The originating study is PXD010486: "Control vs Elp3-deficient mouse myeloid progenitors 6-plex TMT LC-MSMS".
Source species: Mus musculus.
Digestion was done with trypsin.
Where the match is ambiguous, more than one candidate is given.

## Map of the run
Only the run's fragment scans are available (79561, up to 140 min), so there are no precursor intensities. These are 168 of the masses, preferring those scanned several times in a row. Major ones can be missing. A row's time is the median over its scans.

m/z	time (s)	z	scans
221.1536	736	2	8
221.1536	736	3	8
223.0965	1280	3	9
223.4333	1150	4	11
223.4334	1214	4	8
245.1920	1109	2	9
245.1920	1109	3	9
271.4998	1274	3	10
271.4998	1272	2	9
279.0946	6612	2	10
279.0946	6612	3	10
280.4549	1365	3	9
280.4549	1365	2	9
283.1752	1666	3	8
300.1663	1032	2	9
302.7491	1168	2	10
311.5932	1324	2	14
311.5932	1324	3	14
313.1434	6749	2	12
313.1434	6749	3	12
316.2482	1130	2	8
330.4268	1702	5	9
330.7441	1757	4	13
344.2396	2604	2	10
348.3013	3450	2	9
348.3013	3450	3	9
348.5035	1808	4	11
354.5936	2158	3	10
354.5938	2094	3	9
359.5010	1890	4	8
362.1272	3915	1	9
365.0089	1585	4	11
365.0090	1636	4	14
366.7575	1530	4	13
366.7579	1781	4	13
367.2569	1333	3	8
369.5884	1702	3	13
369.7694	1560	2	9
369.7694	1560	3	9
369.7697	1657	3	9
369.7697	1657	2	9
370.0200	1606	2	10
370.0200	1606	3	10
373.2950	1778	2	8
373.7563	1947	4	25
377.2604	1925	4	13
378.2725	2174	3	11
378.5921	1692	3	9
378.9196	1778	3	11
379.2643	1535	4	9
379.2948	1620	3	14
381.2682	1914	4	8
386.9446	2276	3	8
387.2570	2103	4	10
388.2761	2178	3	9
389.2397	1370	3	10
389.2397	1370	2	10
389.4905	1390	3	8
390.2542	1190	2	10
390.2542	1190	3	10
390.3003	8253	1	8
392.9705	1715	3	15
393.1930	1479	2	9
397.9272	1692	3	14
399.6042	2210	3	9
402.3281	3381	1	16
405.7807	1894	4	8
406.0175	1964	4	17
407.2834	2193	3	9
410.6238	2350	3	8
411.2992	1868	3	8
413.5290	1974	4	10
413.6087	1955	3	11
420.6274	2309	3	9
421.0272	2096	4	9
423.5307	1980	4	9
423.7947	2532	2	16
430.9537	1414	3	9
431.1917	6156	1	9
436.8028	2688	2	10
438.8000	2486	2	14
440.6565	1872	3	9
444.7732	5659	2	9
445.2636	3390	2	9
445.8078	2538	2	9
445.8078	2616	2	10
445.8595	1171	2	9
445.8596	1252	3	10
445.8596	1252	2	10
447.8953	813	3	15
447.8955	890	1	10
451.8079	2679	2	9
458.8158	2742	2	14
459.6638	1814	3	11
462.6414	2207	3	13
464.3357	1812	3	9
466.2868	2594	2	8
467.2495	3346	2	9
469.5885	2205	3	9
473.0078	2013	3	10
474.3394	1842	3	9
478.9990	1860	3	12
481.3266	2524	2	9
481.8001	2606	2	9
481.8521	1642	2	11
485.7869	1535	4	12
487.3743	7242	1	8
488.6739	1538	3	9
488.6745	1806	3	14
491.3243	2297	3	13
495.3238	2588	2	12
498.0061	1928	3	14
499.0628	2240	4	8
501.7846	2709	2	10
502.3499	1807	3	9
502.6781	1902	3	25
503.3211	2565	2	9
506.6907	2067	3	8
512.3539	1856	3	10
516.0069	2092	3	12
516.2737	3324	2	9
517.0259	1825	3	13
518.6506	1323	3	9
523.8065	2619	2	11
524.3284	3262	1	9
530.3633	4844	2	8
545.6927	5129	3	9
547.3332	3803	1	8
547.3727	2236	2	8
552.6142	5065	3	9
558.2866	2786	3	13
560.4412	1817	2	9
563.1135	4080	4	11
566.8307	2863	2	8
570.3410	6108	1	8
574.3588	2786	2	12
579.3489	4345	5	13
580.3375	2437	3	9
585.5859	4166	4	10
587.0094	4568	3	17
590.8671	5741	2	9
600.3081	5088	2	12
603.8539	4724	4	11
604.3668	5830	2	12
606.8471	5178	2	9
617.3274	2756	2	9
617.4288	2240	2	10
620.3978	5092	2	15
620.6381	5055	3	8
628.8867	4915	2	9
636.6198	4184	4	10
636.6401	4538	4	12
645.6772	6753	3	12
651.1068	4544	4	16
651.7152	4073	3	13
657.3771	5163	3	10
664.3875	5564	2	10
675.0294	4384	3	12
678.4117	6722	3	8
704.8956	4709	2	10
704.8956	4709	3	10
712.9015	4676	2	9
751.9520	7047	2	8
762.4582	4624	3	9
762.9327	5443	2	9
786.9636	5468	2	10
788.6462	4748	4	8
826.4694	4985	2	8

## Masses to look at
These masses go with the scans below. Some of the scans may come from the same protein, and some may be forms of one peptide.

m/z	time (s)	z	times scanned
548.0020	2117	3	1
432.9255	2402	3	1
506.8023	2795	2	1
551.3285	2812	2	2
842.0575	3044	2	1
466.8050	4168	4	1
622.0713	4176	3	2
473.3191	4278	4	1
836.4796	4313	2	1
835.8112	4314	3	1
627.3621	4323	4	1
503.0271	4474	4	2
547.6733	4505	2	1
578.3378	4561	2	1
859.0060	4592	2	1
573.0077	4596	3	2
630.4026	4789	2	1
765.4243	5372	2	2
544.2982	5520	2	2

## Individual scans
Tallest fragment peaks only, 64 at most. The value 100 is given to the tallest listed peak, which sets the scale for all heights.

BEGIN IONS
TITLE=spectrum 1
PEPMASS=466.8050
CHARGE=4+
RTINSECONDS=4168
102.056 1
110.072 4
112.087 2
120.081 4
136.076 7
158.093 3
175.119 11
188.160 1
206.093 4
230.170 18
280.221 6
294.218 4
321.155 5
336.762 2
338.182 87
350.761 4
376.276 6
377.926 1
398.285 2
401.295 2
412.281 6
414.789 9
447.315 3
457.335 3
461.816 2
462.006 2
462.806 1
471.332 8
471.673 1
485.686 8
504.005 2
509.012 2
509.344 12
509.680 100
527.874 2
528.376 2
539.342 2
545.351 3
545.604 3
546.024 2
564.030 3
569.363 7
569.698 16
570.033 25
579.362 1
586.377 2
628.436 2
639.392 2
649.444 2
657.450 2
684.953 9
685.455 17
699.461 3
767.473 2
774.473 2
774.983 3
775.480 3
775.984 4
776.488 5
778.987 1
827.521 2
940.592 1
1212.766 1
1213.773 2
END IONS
Plausible peptides:
1. (+229.16)-K(+229.16)LQLIK(+229.16)DYR - very high
Fragment annotation: 175.119 is y1 +R, 338.182 is y2 +Y, 639.392 is y8++, 294.218 is b1++ +(+229.16)-K(+229.16), 350.761 is b2++ +L, 414.789 is b3++ +Q, 471.332 is b4++ +L, 527.874 is b5++ +I, 509.680 is b7+++ +K(+229.16)D, 564.030 is b8+++ +Y, 158.093 is y1-NH3, 321.155 is y2-NH3, 586.377 is internal IK(+229.16)D, 699.461 is internal LIK(+229.16)D, 112.087 is immonium R-NH3, 136.076 is immonium Y, 230.170 is intact tag

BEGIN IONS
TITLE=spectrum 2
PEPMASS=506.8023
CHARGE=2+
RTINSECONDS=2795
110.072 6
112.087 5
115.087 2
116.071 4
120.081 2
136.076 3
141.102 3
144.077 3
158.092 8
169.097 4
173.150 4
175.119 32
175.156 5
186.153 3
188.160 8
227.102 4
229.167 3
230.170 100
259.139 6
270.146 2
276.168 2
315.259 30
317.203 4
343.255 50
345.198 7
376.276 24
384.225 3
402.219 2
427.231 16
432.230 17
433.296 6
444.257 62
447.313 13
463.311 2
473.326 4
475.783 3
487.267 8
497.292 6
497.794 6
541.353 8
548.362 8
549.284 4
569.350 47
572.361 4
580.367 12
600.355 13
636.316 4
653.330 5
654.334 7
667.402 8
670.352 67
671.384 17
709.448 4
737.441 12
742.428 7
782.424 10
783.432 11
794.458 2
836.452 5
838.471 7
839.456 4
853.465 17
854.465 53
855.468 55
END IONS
Plausible peptides:
1. (+229.16)-LPEPATR - high
Fragment annotation: 175.119 is y1 +R, 276.168 is y2 +T, 444.257 is y4 +PA, 670.352 is y6 +PE, 343.255 is b1 +(+229.16)-L, 569.350 is b3 +PE, 737.441 is b5 +PA, 158.092 is y1-NH3, 259.139 is y2-NH3, 427.231 is y4-NH3, 653.330 is y6-NH3, 315.259 is a1, 541.353 is a3, 709.448 is a5, 497.794 is p-H2O++, 141.102 is internal PA-CO, 169.097 is internal PA, 227.102 is internal PE, 270.146 is internal PAT, 112.087 is immonium R-NH3, 230.170 is intact tag

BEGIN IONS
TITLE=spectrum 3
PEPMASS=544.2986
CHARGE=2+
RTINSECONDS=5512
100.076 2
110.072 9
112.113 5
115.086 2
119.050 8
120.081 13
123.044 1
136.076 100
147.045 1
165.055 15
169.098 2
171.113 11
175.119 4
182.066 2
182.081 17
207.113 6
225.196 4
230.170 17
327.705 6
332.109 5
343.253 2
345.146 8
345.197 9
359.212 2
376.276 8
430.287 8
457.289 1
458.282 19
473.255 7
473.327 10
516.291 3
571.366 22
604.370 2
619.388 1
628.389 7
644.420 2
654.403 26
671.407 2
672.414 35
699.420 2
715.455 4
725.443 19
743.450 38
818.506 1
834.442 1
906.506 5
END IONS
Plausible peptides:
1. (+229.16)-DLLTAYY - very high
Fragment annotation: 182.081 is y1 +Y, 345.146 is y2 +Y, 345.197 is b1 +(+229.16)-D, 458.282 is b2 +L, 571.366 is b3 +L, 672.414 is b4 +T, 743.450 is b5 +A, 906.506 is b6 +Y, 654.403 is b4-H2O, 725.443 is b5-H2O, 430.287 is a2, 644.420 is a4, 715.455 is a5, 136.076 is immonium Y, 230.170 is intact tag

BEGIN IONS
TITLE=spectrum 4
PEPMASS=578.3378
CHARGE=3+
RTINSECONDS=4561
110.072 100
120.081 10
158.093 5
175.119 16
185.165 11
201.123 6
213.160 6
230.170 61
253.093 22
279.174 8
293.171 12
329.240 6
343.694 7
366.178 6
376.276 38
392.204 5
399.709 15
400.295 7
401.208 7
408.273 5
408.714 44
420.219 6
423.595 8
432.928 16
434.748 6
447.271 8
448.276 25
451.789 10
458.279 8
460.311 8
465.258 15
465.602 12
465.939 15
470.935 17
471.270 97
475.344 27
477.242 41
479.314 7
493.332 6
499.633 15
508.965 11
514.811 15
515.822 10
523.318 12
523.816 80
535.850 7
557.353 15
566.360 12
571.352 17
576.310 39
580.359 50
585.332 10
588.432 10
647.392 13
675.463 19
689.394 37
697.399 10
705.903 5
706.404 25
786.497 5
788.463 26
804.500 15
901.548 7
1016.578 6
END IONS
Plausible peptides: no confident match

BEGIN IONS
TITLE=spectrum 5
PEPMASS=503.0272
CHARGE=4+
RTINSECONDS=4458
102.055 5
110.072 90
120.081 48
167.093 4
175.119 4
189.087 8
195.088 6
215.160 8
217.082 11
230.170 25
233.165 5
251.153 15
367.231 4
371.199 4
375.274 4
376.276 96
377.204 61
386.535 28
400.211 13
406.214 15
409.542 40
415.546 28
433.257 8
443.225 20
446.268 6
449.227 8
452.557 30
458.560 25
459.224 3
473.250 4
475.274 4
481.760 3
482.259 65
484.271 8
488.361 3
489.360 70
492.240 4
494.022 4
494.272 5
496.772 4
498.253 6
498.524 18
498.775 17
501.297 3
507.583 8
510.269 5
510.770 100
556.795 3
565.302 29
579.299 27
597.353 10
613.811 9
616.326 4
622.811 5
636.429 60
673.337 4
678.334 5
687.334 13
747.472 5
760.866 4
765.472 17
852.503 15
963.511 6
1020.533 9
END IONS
Plausible peptides:
1. (+229.16)-RDLFSDGHSEFLK(+229.16) - very high
Fragment annotation: 376.276 is y1 +K(+229.16), 489.360 is y2 +L, 636.429 is y3 +F, 765.472 is y4 +E, 852.503 is y5 +S, 501.297 is b2 +(+229.16)-RD, 251.153 is b2++, 963.511 is b6, 482.259 is b6++, 1020.533 is b7 +G, 510.770 is b7++, 579.299 is b8++ +H, 386.535 is b8+++, 622.811 is b9++ +S, 415.546 is b9+++, 687.334 is b10++ +E, 458.560 is b10+++, 760.866 is b11++ +F, 507.583 is b11+++, 484.271 is b2-NH3, 597.353 is b3-NH3, 473.250 is b6-H2O++, 613.811 is b9-H2O++, 678.334 is b10-H2O++, 498.524 is p-H2O++++, 498.775 is p-NH3++++, 167.093 is internal GH-CO, 189.087 is internal SE-CO, 195.088 is internal GH, 217.082 is internal SE, 102.055 is immonium E, 110.072 is immonium H, 120.081 is immonium F, 230.170 is intact tag

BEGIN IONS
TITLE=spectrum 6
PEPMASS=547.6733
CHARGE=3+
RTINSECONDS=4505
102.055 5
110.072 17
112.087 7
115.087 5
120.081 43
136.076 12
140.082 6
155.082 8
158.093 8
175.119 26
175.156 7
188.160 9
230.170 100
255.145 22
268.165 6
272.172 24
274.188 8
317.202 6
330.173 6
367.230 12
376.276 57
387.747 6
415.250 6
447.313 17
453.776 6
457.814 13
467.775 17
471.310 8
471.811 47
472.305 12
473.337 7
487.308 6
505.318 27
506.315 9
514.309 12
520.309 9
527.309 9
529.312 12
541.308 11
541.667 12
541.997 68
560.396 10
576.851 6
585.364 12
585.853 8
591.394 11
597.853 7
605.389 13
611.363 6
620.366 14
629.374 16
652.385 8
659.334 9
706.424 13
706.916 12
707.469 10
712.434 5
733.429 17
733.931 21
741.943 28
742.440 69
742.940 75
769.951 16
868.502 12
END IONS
Plausible peptides:
1. (+229.16)-SMK(+229.16)EFLAK(+229.16) - very high
Fragment annotation: 376.276 is y1 +K(+229.16), 447.313 is y2 +A, 560.396 is y3 +L, 707.469 is y4 +F, 317.202 is b1 +(+229.16)-S, 467.775 is b4++ +MK(+229.16)E, 541.308 is b5++ +F, 597.853 is b6++ +L, 541.667 is p-H2O+++, 541.997 is p-NH3+++, 102.055 is immonium E, 120.081 is immonium F, 230.170 is intact tag

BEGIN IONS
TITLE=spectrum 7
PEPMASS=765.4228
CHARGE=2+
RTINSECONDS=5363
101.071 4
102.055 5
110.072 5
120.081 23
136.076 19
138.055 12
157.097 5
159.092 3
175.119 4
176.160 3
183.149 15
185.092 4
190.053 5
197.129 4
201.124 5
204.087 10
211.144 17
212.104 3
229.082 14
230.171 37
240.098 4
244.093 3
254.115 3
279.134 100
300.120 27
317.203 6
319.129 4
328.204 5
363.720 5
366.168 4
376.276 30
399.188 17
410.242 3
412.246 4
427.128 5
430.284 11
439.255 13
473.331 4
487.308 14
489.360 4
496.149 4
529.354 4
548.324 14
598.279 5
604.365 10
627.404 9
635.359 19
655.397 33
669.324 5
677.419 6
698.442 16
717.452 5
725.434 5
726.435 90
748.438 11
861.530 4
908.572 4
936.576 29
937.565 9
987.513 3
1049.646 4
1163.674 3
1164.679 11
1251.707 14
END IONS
Plausible peptides:
1. (+229.16)-SLGPAAPIIDSPY - very high
Fragment annotation: 279.134 is y2 +PY, 366.168 is y3 +S, 317.203 is b1 +(+229.16)-S, 430.284 is b2 +L, 487.308 is b3 +G, 655.397 is b5 +PA, 726.435 is b6 +A, 936.576 is b8 +PI, 1049.646 is b9 +I, 1164.679 is b10 +D, 1251.707 is b11 +S, 627.404 is a5, 698.442 is a6, 908.572 is a8, 157.097 is internal SP-CO, 183.149 is internal PI-CO, 185.092 is internal SP, 211.144 is internal PI, 300.120 is internal DSP, 439.255 is internal PIID, 136.076 is immonium Y, 230.171 is intact tag

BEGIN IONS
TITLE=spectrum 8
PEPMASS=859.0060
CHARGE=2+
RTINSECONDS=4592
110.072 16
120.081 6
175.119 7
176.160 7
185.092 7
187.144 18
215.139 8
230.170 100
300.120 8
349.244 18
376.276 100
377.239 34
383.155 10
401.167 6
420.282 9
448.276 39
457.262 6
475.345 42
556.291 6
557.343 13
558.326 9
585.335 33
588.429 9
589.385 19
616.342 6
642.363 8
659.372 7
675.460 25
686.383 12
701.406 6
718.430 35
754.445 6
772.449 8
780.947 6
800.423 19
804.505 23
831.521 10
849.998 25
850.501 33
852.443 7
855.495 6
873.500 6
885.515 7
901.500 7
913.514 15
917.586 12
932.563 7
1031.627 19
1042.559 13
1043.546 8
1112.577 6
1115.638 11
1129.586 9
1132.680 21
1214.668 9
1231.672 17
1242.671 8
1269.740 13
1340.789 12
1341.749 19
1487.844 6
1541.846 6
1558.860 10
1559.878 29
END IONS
Plausible peptides:
1. (+229.16)-FAHTNIESLVK(+229.16) - very high
Fragment annotation: 376.276 is y1 +K(+229.16), 475.345 is y2 +V, 588.429 is y3 +L, 675.460 is y4 +S, 804.505 is y5 +E, 917.586 is y6 +I, 1031.627 is y7 +N, 1132.680 is y8 +T, 1269.740 is y9 +H, 1340.789 is y10 +A, 377.239 is b1 +(+229.16)-F, 448.276 is b2 +A, 585.335 is b3 +H, 686.383 is b4 +T, 800.423 is b5 +N, 913.514 is b6 +I, 457.262 is b6++, 1042.559 is b7 +E, 1129.586 is b8 +S, 1242.671 is b9 +L, 1341.749 is b10 +V, 558.326 is y8-NH3++, 556.291 is b8-H2O++, 349.244 is a1, 420.282 is a2, 557.343 is a3, 885.515 is a6, 1214.668 is a9, 849.998 is p-H2O++, 850.501 is p-NH3++, 110.072 is immonium H, 120.081 is immonium F, 230.170 is intact tag

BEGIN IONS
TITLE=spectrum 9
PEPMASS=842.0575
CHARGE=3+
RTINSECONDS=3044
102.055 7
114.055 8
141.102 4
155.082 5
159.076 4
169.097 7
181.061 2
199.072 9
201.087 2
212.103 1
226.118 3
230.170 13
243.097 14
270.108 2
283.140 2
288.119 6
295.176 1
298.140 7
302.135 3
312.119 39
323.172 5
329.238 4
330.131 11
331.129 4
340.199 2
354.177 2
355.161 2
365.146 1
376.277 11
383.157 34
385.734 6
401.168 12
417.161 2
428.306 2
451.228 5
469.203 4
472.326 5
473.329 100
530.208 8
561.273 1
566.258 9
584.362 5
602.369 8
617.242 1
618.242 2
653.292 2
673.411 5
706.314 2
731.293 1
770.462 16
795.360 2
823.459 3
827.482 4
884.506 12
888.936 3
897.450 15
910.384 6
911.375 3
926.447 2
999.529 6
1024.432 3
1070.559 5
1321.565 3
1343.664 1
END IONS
Plausible peptides:
1. (+42.01)-AESAESGGPPGAQDSAADGGPAEPK(+229.16) - very high
Fragment annotation: 376.277 is y1 +K(+229.16), 473.329 is y2 +P, 602.369 is y3 +E, 673.411 is y4 +A, 770.462 is y5 +P, 385.734 is y5++, 827.482 is y6 +G, 884.506 is y7 +G, 999.529 is y8 +D, 1070.559 is y9 +A, 1343.664 is y12 +DSA, 897.450 is y17++, 114.055 is b1 +(+42.01)-A, 243.097 is b2 +E, 330.131 is b3 +S, 401.168 is b4 +A, 530.208 is b5 +E, 617.242 is b6 +S, 731.293 is b8 +GG, 584.362 is y3-H2O, 888.936 is y17-NH3++, 312.119 is b3-H2O, 383.157 is b4-H2O, 302.135 is a3, 141.102 is internal PA-CO, 155.082 is internal GP, 159.076 is internal SA, 169.097 is internal PA, 201.087 is internal AE, 212.103 is internal GGP, 226.118 is internal PGA, 270.108 is internal ESA-H2O, 283.140 is internal GGPA, 288.119 is internal ESA, 298.140 is internal PAE, 323.172 is internal PPGA, 354.177 is internal PGAQ, 355.161 is internal GPAE, 417.161 is internal ESAE, 451.228 is internal PPGAQ, 469.203 is internal PGAQD, 566.258 is internal PPGAQD, 102.055 is immonium E, 230.170 is intact tag

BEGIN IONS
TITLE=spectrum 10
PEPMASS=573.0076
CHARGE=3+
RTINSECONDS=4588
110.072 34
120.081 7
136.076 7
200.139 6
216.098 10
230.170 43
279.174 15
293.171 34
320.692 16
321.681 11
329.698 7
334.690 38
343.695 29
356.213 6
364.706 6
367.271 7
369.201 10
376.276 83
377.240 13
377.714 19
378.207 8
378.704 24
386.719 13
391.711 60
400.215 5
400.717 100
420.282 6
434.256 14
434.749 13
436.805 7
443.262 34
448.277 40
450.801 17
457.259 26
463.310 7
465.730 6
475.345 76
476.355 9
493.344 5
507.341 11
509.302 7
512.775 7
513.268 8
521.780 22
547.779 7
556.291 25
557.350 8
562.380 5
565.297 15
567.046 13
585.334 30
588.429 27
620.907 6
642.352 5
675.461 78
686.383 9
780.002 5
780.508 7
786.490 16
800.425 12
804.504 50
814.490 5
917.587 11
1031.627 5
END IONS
The same neutral mass as scan 8, at another charge and at about the same time. The peaks in common include scan 8's b6++, y1, y2, y3, y4, y5, y6 and y7.
Plausible peptides:
1. (+229.16)-FAHTNIESLVK(+229.16) - very high
Fragment annotation: 376.276 is y1 +K(+229.16), 475.345 is y2 +V, 588.429 is y3 +L, 675.461 is y4 +S, 804.504 is y5 +E, 917.587 is y6 +I, 1031.627 is y7 +N, 377.240 is b1 +(+229.16)-F, 448.277 is b2 +A, 585.334 is b3 +H, 293.171 is b3++, 686.383 is b4 +T, 343.695 is b4++, 800.425 is b5 +N, 400.717 is b5++, 457.259 is b6++ +I, 521.780 is b7++ +E, 565.297 is b8++ +S, 786.490 is y5-H2O, 334.690 is b4-H2O++, 391.711 is b5-H2O++, 512.775 is b7-H2O++, 513.268 is b7-NH3++, 556.291 is b8-H2O++, 420.282 is a2, 216.098 is internal TN, 110.072 is immonium H, 120.081 is immonium F, 230.170 is intact tag

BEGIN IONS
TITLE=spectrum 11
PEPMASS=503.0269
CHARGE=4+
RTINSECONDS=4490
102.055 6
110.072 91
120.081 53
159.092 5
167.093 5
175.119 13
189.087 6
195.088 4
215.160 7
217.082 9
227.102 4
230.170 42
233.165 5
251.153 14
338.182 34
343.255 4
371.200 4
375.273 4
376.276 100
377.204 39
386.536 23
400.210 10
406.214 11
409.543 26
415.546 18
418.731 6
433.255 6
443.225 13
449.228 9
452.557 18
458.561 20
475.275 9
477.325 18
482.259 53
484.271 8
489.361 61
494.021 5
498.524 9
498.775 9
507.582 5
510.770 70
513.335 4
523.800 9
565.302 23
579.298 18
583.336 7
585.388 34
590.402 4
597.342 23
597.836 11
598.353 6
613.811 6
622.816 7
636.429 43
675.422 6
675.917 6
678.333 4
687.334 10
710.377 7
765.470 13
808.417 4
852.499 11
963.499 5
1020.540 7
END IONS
The same precursor as scan 5. The peaks in common include that scan's b10++, b10+++, b11+++, y1, y2, y3, y4 and y5.
Plausible peptides:
1. (+229.16)-RDLFSDGHSEFLK(+229.16) - very high
Fragment annotation: 376.276 is y1 +K(+229.16), 489.361 is y2 +L, 636.429 is y3 +F, 765.470 is y4 +E, 852.499 is y5 +S, 523.800 is y7++ +GH, 251.153 is b2++ +(+229.16)-RD, 482.259 is b6++, 1020.540 is b7 +G, 510.770 is b7++, 579.298 is b8++ +H, 386.536 is b8+++, 622.816 is b9++ +S, 415.546 is b9+++, 687.334 is b10++ +E, 458.561 is b10+++, 507.582 is b11+++ +F, 484.271 is b2-NH3, 613.811 is b9-H2O++, 678.333 is b10-H2O++, 498.524 is p-H2O++++, 498.775 is p-NH3++++, 167.093 is internal GH-CO, 189.087 is internal SE-CO, 195.088 is internal GH, 217.082 is internal SE, 102.055 is immonium E, 110.072 is immonium H, 120.081 is immonium F, 230.170 is intact tag

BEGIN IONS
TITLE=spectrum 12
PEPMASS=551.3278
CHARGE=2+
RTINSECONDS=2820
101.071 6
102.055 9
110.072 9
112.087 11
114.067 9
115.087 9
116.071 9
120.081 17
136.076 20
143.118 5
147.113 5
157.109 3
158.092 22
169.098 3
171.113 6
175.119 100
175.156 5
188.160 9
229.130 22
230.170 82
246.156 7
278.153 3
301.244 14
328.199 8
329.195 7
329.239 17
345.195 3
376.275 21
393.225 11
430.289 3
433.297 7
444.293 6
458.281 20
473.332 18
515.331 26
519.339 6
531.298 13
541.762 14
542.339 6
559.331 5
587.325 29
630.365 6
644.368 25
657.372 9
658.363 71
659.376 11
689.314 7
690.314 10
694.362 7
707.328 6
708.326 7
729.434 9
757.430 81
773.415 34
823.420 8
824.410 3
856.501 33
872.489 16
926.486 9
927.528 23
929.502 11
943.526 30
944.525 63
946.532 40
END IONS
Plausible peptides:
1. (+229.16)-VEEAVVAR - very high
Fragment annotation: 175.119 is y1 +R, 246.156 is y2 +A, 444.293 is y4 +VV, 515.331 is y5 +A, 644.368 is y6 +E, 773.415 is y7 +E, 329.239 is b1 +(+229.16)-V, 458.281 is b2 +E, 587.325 is b3 +E, 658.363 is b4 +A, 757.430 is b5 +V, 856.501 is b6 +V, 927.528 is b7 +A, 157.109 is y1-H2O, 158.092 is y1-NH3, 229.130 is y2-NH3, 328.199 is y3-NH3, 301.244 is a1, 430.289 is a2, 559.331 is a3, 630.365 is a4, 729.434 is a5, 143.118 is internal AV-CO, 171.113 is internal AV, 102.055 is immonium E, 112.087 is immonium R-NH3, 230.170 is intact tag

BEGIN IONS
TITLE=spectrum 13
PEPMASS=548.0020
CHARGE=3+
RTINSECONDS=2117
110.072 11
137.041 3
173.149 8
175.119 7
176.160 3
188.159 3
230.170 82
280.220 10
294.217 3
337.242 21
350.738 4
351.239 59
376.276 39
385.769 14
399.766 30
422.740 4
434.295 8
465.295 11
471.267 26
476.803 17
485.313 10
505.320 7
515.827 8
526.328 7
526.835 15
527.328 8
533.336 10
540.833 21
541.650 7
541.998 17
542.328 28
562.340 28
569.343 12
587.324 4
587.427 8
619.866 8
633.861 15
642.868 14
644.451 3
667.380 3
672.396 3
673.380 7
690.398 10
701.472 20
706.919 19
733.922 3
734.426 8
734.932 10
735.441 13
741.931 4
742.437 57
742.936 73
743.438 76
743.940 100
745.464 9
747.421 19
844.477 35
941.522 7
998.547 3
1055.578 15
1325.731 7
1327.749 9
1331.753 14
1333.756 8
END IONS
Plausible peptides:
1. (+229.16)-K(+229.16)GGPPGQGEK(+229.16) - very high
Fragment annotation: 376.276 is y1 +K(+229.16), 505.320 is y2 +E, 562.340 is y3 +G, 690.398 is y4 +Q, 747.421 is y5 +G, 844.477 is y6 +P, 422.740 is y6++, 941.522 is y7 +P, 471.267 is y7++, 998.547 is y8 +G, 1055.578 is y9 +G, 587.427 is b1 +(+229.16)-K(+229.16), 294.217 is b1++, 644.451 is b2 +G, 701.472 is b3 +G, 351.239 is b3++, 399.766 is b4++ +P, 476.803 is b6++ +PG, 540.833 is b7++ +Q, 569.343 is b8++ +G, 633.861 is b9++ +E, 541.998 is p-H2O+++, 542.328 is p-NH3+++, 230.170 is intact tag

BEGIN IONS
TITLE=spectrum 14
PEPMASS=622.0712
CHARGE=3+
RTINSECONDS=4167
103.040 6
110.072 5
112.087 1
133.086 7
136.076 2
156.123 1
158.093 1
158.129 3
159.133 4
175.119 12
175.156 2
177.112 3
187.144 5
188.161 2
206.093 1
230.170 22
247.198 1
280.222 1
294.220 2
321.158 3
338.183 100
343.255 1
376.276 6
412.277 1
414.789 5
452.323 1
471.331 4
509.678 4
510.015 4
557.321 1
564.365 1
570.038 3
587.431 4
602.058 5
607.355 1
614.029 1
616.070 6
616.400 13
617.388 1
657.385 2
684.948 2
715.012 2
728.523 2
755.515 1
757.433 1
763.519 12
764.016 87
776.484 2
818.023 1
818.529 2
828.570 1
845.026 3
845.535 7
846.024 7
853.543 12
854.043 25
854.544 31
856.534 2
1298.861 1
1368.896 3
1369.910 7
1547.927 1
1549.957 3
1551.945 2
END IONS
The same neutral mass as scan 1, at another charge and at about the same time. Shared peaks include that scan's b1++, b3++, b4++, y1 and y2.
Plausible peptides:
1. (+229.16)-K(+229.16)LQLIK(+229.16)DYR - high
Fragment annotation: 175.119 is y1 +R, 338.183 is y2 +Y, 587.431 is b1 +(+229.16)-K(+229.16), 294.220 is b1++, 828.570 is b3 +LQ, 414.789 is b3++, 471.331 is b4++ +L, 764.016 is b7++ +IK(+229.16)D, 158.093 is y1-NH3, 321.158 is y2-NH3, 616.070 is p-H2O+++, 616.400 is p-NH3+++, 112.087 is immonium R-NH3, 136.076 is immonium Y, 230.170 is intact tag

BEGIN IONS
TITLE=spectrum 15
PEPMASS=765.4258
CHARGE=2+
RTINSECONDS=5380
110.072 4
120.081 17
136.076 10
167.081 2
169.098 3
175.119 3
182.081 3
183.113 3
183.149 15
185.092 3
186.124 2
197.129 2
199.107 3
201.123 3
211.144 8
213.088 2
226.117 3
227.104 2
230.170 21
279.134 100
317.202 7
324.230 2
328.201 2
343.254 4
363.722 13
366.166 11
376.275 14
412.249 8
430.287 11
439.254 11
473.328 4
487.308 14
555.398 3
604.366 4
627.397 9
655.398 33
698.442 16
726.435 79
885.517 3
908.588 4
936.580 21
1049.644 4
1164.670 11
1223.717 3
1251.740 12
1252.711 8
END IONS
Same precursor as scan 7 and at about the same time. Recurring here: that scan's b1, b2, b3, b5, b6, b8, y2 and y3.
Plausible peptides:
1. (+229.16)-SLGPAAPIIDSPY - very high
Fragment annotation: 182.081 is y1 +Y, 279.134 is y2 +P, 366.166 is y3 +S, 317.202 is b1 +(+229.16)-S, 430.287 is b2 +L, 487.308 is b3 +G, 655.398 is b5 +PA, 726.435 is b6 +A, 936.580 is b8 +PI, 698.442 is a6, 167.081 is internal SP-H2O, 169.098 is internal PA, 183.149 is internal PI-CO, 185.092 is internal SP, 211.144 is internal PI, 226.117 is internal GPA, 324.230 is internal PII, 439.254 is internal PIID, 136.076 is immonium Y, 230.170 is intact tag

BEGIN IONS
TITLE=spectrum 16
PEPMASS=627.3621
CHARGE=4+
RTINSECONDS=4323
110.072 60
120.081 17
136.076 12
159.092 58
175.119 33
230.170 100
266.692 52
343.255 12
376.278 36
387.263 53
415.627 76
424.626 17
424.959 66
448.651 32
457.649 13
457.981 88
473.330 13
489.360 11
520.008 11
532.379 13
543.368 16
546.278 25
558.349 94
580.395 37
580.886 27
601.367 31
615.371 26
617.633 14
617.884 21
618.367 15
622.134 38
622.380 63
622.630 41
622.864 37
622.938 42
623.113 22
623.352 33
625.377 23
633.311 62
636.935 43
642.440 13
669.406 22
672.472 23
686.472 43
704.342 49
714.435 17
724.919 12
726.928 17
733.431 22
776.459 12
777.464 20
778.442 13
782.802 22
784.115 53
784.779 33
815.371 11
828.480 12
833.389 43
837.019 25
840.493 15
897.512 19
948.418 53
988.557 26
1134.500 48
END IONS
Plausible peptides:
1. (+229.16)-K(+229.16)K(+229.16)TNLVWDEASGQWR isolated at M+1 - very high
Fragment annotation: 175.119 is y1 +R, 546.278 is y4 +GQW, 633.311 is y5 +S, 704.342 is y6 +A, 833.389 is y7 +E, 948.418 is y8 +D, 1134.500 is y9 +W, 580.395 is b4++, 387.263 is b4+++, 636.935 is b5++ +L, 424.959 is b5+++, 686.472 is b6++ +V, 457.981 is b6+++, 520.008 is b7+++ +W, 837.019 is b8++ +D, 558.349 is b8+++, 601.367 is b9+++ +E, 815.371 is y7-H2O, 159.092 is immonium W, 230.170 is intact tag

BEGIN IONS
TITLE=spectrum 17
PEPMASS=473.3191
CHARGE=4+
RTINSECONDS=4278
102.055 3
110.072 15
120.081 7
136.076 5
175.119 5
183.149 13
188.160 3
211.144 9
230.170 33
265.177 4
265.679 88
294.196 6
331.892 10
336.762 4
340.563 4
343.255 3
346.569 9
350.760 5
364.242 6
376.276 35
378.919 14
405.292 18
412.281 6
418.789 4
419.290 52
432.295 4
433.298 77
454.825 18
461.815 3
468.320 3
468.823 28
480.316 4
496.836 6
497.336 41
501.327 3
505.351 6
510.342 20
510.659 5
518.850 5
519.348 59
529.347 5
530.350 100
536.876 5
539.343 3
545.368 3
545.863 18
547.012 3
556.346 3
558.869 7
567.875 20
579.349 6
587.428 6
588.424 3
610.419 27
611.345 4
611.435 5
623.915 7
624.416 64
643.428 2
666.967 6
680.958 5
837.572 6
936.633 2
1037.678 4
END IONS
Plausible peptides:
1. (+229.16)-K(+229.16)IHVTPLIPGK(+229.16) - very high
Fragment annotation: 376.276 is y1 +K(+229.16), 433.298 is y2 +G, 530.350 is y3 +P, 265.679 is y3++, 587.428 is b1 +(+229.16)-K(+229.16), 350.760 is b2++ +I, 837.572 is b3 +H, 419.290 is b3++, 936.633 is b4 +V, 468.823 is b4++, 1037.678 is b5 +T, 519.348 is b5++, 346.569 is b5+++, 567.875 is b6++ +P, 378.919 is b6+++, 624.416 is b7++ +L, 680.958 is b8++ +I, 510.342 is b5-H2O++, 558.869 is b6-H2O++, 183.149 is internal PL-CO, 211.144 is internal PL, 110.072 is immonium H, 230.170 is intact tag

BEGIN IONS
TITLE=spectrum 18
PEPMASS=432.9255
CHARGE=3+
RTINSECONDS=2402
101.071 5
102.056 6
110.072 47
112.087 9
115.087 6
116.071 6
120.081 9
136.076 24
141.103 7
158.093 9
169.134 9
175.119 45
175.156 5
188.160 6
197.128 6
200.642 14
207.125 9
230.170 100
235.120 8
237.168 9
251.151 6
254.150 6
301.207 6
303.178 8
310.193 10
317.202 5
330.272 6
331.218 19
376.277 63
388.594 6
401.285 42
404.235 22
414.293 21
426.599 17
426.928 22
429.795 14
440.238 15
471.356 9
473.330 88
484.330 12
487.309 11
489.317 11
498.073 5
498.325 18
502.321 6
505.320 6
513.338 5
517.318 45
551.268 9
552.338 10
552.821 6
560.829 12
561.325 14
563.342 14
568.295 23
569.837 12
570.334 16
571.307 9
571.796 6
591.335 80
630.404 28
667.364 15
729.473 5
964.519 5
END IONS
Plausible peptides:
1. (+229.16)-SSILVQHQR - very high
Fragment annotation: 175.119 is y1 +R, 303.178 is y2 +Q, 440.238 is y3 +H, 568.295 is y4 +Q, 667.364 is y5 +V, 317.202 is b1 +(+229.16)-S, 404.235 is b2 +S, 517.318 is b3 +I, 630.404 is b4 +L, 729.473 is b5 +V, 158.093 is y1-NH3, 551.268 is y4-NH3, 552.821 is b8-H2O++, 101.071 is immonium Q, 110.072 is immonium H, 112.087 is immonium R-NH3, 230.170 is intact tag

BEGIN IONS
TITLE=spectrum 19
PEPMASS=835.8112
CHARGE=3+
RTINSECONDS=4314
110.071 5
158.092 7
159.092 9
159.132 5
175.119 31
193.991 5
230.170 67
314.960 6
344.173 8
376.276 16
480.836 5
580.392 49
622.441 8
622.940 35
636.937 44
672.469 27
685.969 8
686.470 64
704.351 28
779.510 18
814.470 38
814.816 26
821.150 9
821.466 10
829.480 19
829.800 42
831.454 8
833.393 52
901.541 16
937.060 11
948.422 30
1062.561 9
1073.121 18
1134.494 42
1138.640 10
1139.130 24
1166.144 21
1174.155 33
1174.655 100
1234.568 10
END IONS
Plausible peptides:
1. (+229.16)-K(+229.16)K(+229.16)TNLVWDEASGQWR - very high
Fragment annotation: 175.119 is y1 +R, 704.351 is y6, 833.393 is y7 +E, 948.422 is y8 +D, 1134.494 is y9 +W, 580.392 is b4++, 636.937 is b5++ +L, 686.470 is b6++ +V, 779.510 is b7++ +W, 901.541 is b9++ +DE, 937.060 is b10++ +A, 1073.121 is b13++ +SGQ, 1166.144 is b14++ +W, 158.092 is y1-NH3, 344.173 is y2-NH3, 829.800 is p-H2O+++, 159.092 is immonium W, 230.170 is intact tag

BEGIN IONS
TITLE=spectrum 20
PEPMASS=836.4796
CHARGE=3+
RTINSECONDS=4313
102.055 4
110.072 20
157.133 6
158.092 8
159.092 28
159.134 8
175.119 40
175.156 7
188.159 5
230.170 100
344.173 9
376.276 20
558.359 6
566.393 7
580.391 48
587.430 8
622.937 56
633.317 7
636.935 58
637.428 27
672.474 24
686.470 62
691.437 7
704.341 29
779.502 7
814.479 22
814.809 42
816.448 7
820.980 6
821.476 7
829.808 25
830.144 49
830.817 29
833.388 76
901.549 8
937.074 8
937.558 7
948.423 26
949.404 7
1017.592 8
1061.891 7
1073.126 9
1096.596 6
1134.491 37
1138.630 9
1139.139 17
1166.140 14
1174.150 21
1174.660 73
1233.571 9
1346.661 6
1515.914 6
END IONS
Plausible peptides:
1. (+229.16)-K(+229.16)K(+229.16)TNLVWDEASGQWR isolated at M+2 - very high
Fragment annotation: 175.119 is y1 +R, 633.317 is y5, 704.341 is y6 +A, 833.388 is y7 +E, 948.423 is y8 +D, 1134.491 is y9 +W, 1233.571 is y10 +V, 1346.661 is y11 +L, 587.430 is b1 +(+229.16)-K(+229.16), 580.391 is b4++ +K(+229.16)TN, 636.935 is b5++ +L, 686.470 is b6++ +V, 779.502 is b7++ +W, 901.549 is b9++ +DE, 937.074 is b10++ +A, 1073.126 is b13++ +SGQ, 1166.140 is b14++ +W, 158.092 is y1-NH3, 344.173 is y2-NH3, 829.808 is p-H2O+++, 830.144 is p-NH3+++, 102.055 is immonium E, 159.092 is immonium W, 230.170 is intact tag

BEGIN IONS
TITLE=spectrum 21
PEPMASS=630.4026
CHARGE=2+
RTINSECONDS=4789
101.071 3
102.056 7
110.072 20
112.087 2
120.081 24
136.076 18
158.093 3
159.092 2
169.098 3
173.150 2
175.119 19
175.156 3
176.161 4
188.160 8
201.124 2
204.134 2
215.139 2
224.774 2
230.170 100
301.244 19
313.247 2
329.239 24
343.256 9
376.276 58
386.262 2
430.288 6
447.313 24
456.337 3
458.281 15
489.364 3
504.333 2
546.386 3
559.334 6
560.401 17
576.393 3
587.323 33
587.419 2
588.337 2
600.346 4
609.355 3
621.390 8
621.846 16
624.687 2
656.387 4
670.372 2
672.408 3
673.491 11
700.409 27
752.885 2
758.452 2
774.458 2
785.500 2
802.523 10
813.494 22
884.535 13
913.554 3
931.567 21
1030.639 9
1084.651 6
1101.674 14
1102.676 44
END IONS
Plausible peptides:
1. (+229.16)-VEELLAK(+229.16) - high
Fragment annotation: 376.276 is y1 +K(+229.16), 447.313 is y2 +A, 560.401 is y3 +L, 802.523 is y5 +EL, 931.567 is y6 +E, 329.239 is b1 +(+229.16)-V, 458.281 is b2 +E, 587.323 is b3 +E, 700.409 is b4 +L, 813.494 is b5 +L, 884.535 is b6 +A, 785.500 is y5-NH3, 913.554 is y6-H2O, 301.244 is a1, 430.288 is a2, 559.334 is a3, 102.056 is immonium E, 230.170 is intact tag

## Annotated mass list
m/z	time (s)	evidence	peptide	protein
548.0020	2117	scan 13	(+229.16)-K(+229.16)GGPPGQGEK(+229.16)	Rrs1
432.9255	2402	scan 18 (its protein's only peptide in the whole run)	(+229.16)-SSILVQHQR	Znf24 (rests on one peptide)
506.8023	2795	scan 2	(+229.16)-LPEPATR	Rrs1
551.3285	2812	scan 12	(+229.16)-VEEAVVAR	Rrs1
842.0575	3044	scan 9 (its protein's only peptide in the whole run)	(+42.01)-AESAESGGPPGAQDSAADGGPAEPK(+229.16)	Ubqln1 (rests on one peptide)
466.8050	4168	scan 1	(+229.16)-K(+229.16)LQLIK(+229.16)DYR	Ywhaq
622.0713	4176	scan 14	(+229.16)-K(+229.16)LQLIK(+229.16)DYR	Ywhaq
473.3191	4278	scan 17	(+229.16)-K(+229.16)IHVTPLIPGK(+229.16)	Cstf2t
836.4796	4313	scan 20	(+229.16)-K(+229.16)K(+229.16)TNLVWDEASGQWR isolated at M+2	Rrs1
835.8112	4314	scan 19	(+229.16)-K(+229.16)K(+229.16)TNLVWDEASGQWR	Rrs1
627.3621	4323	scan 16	(+229.16)-K(+229.16)K(+229.16)TNLVWDEASGQWR isolated at M+1	Rrs1
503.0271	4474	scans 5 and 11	(+229.16)-RDLFSDGHSEFLK(+229.16)	Pdia3
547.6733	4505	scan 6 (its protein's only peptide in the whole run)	(+229.16)-SMK(+229.16)EFLAK(+229.16)	Prkacb (rests on one peptide)
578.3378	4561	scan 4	unknown	-
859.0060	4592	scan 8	(+229.16)-FAHTNIESLVK(+229.16)	Pdia3
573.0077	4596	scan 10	(+229.16)-FAHTNIESLVK(+229.16)	Pdia3
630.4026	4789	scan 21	(+229.16)-VEELLAK(+229.16)	Rrs1 (or a close relative)
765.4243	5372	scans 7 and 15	(+229.16)-SLGPAAPIIDSPY	Cstf2t
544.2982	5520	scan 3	(+229.16)-DLLTAYY	Pdia3

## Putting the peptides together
- Scans 2, 12, 13, 16, 19, 20 and 21: 5 peptides of Ribosome biogenesis regulatory protein homolog (Rrs1, Q9CYH6). These scans cover residues 6-12, 84-98, 127-141 and 324-333 of its 365 residues. 1 of the peptides could also come from a close relative.
- Scans 3, 5, 8, 10 and 11: 3 peptides of Protein disulfide-isomerase A3 (Pdia3, P27773). These scans cover residues 161-173, 184-194 and 259-265 of its 505 residues.
- Scans 7, 15 and 17: 2 peptides of Cleavage stimulation factor subunit 2 tau variant (Cstf2t, Q8C7E9). These scans cover residues 103-115 and 194-204 of its 632 residues.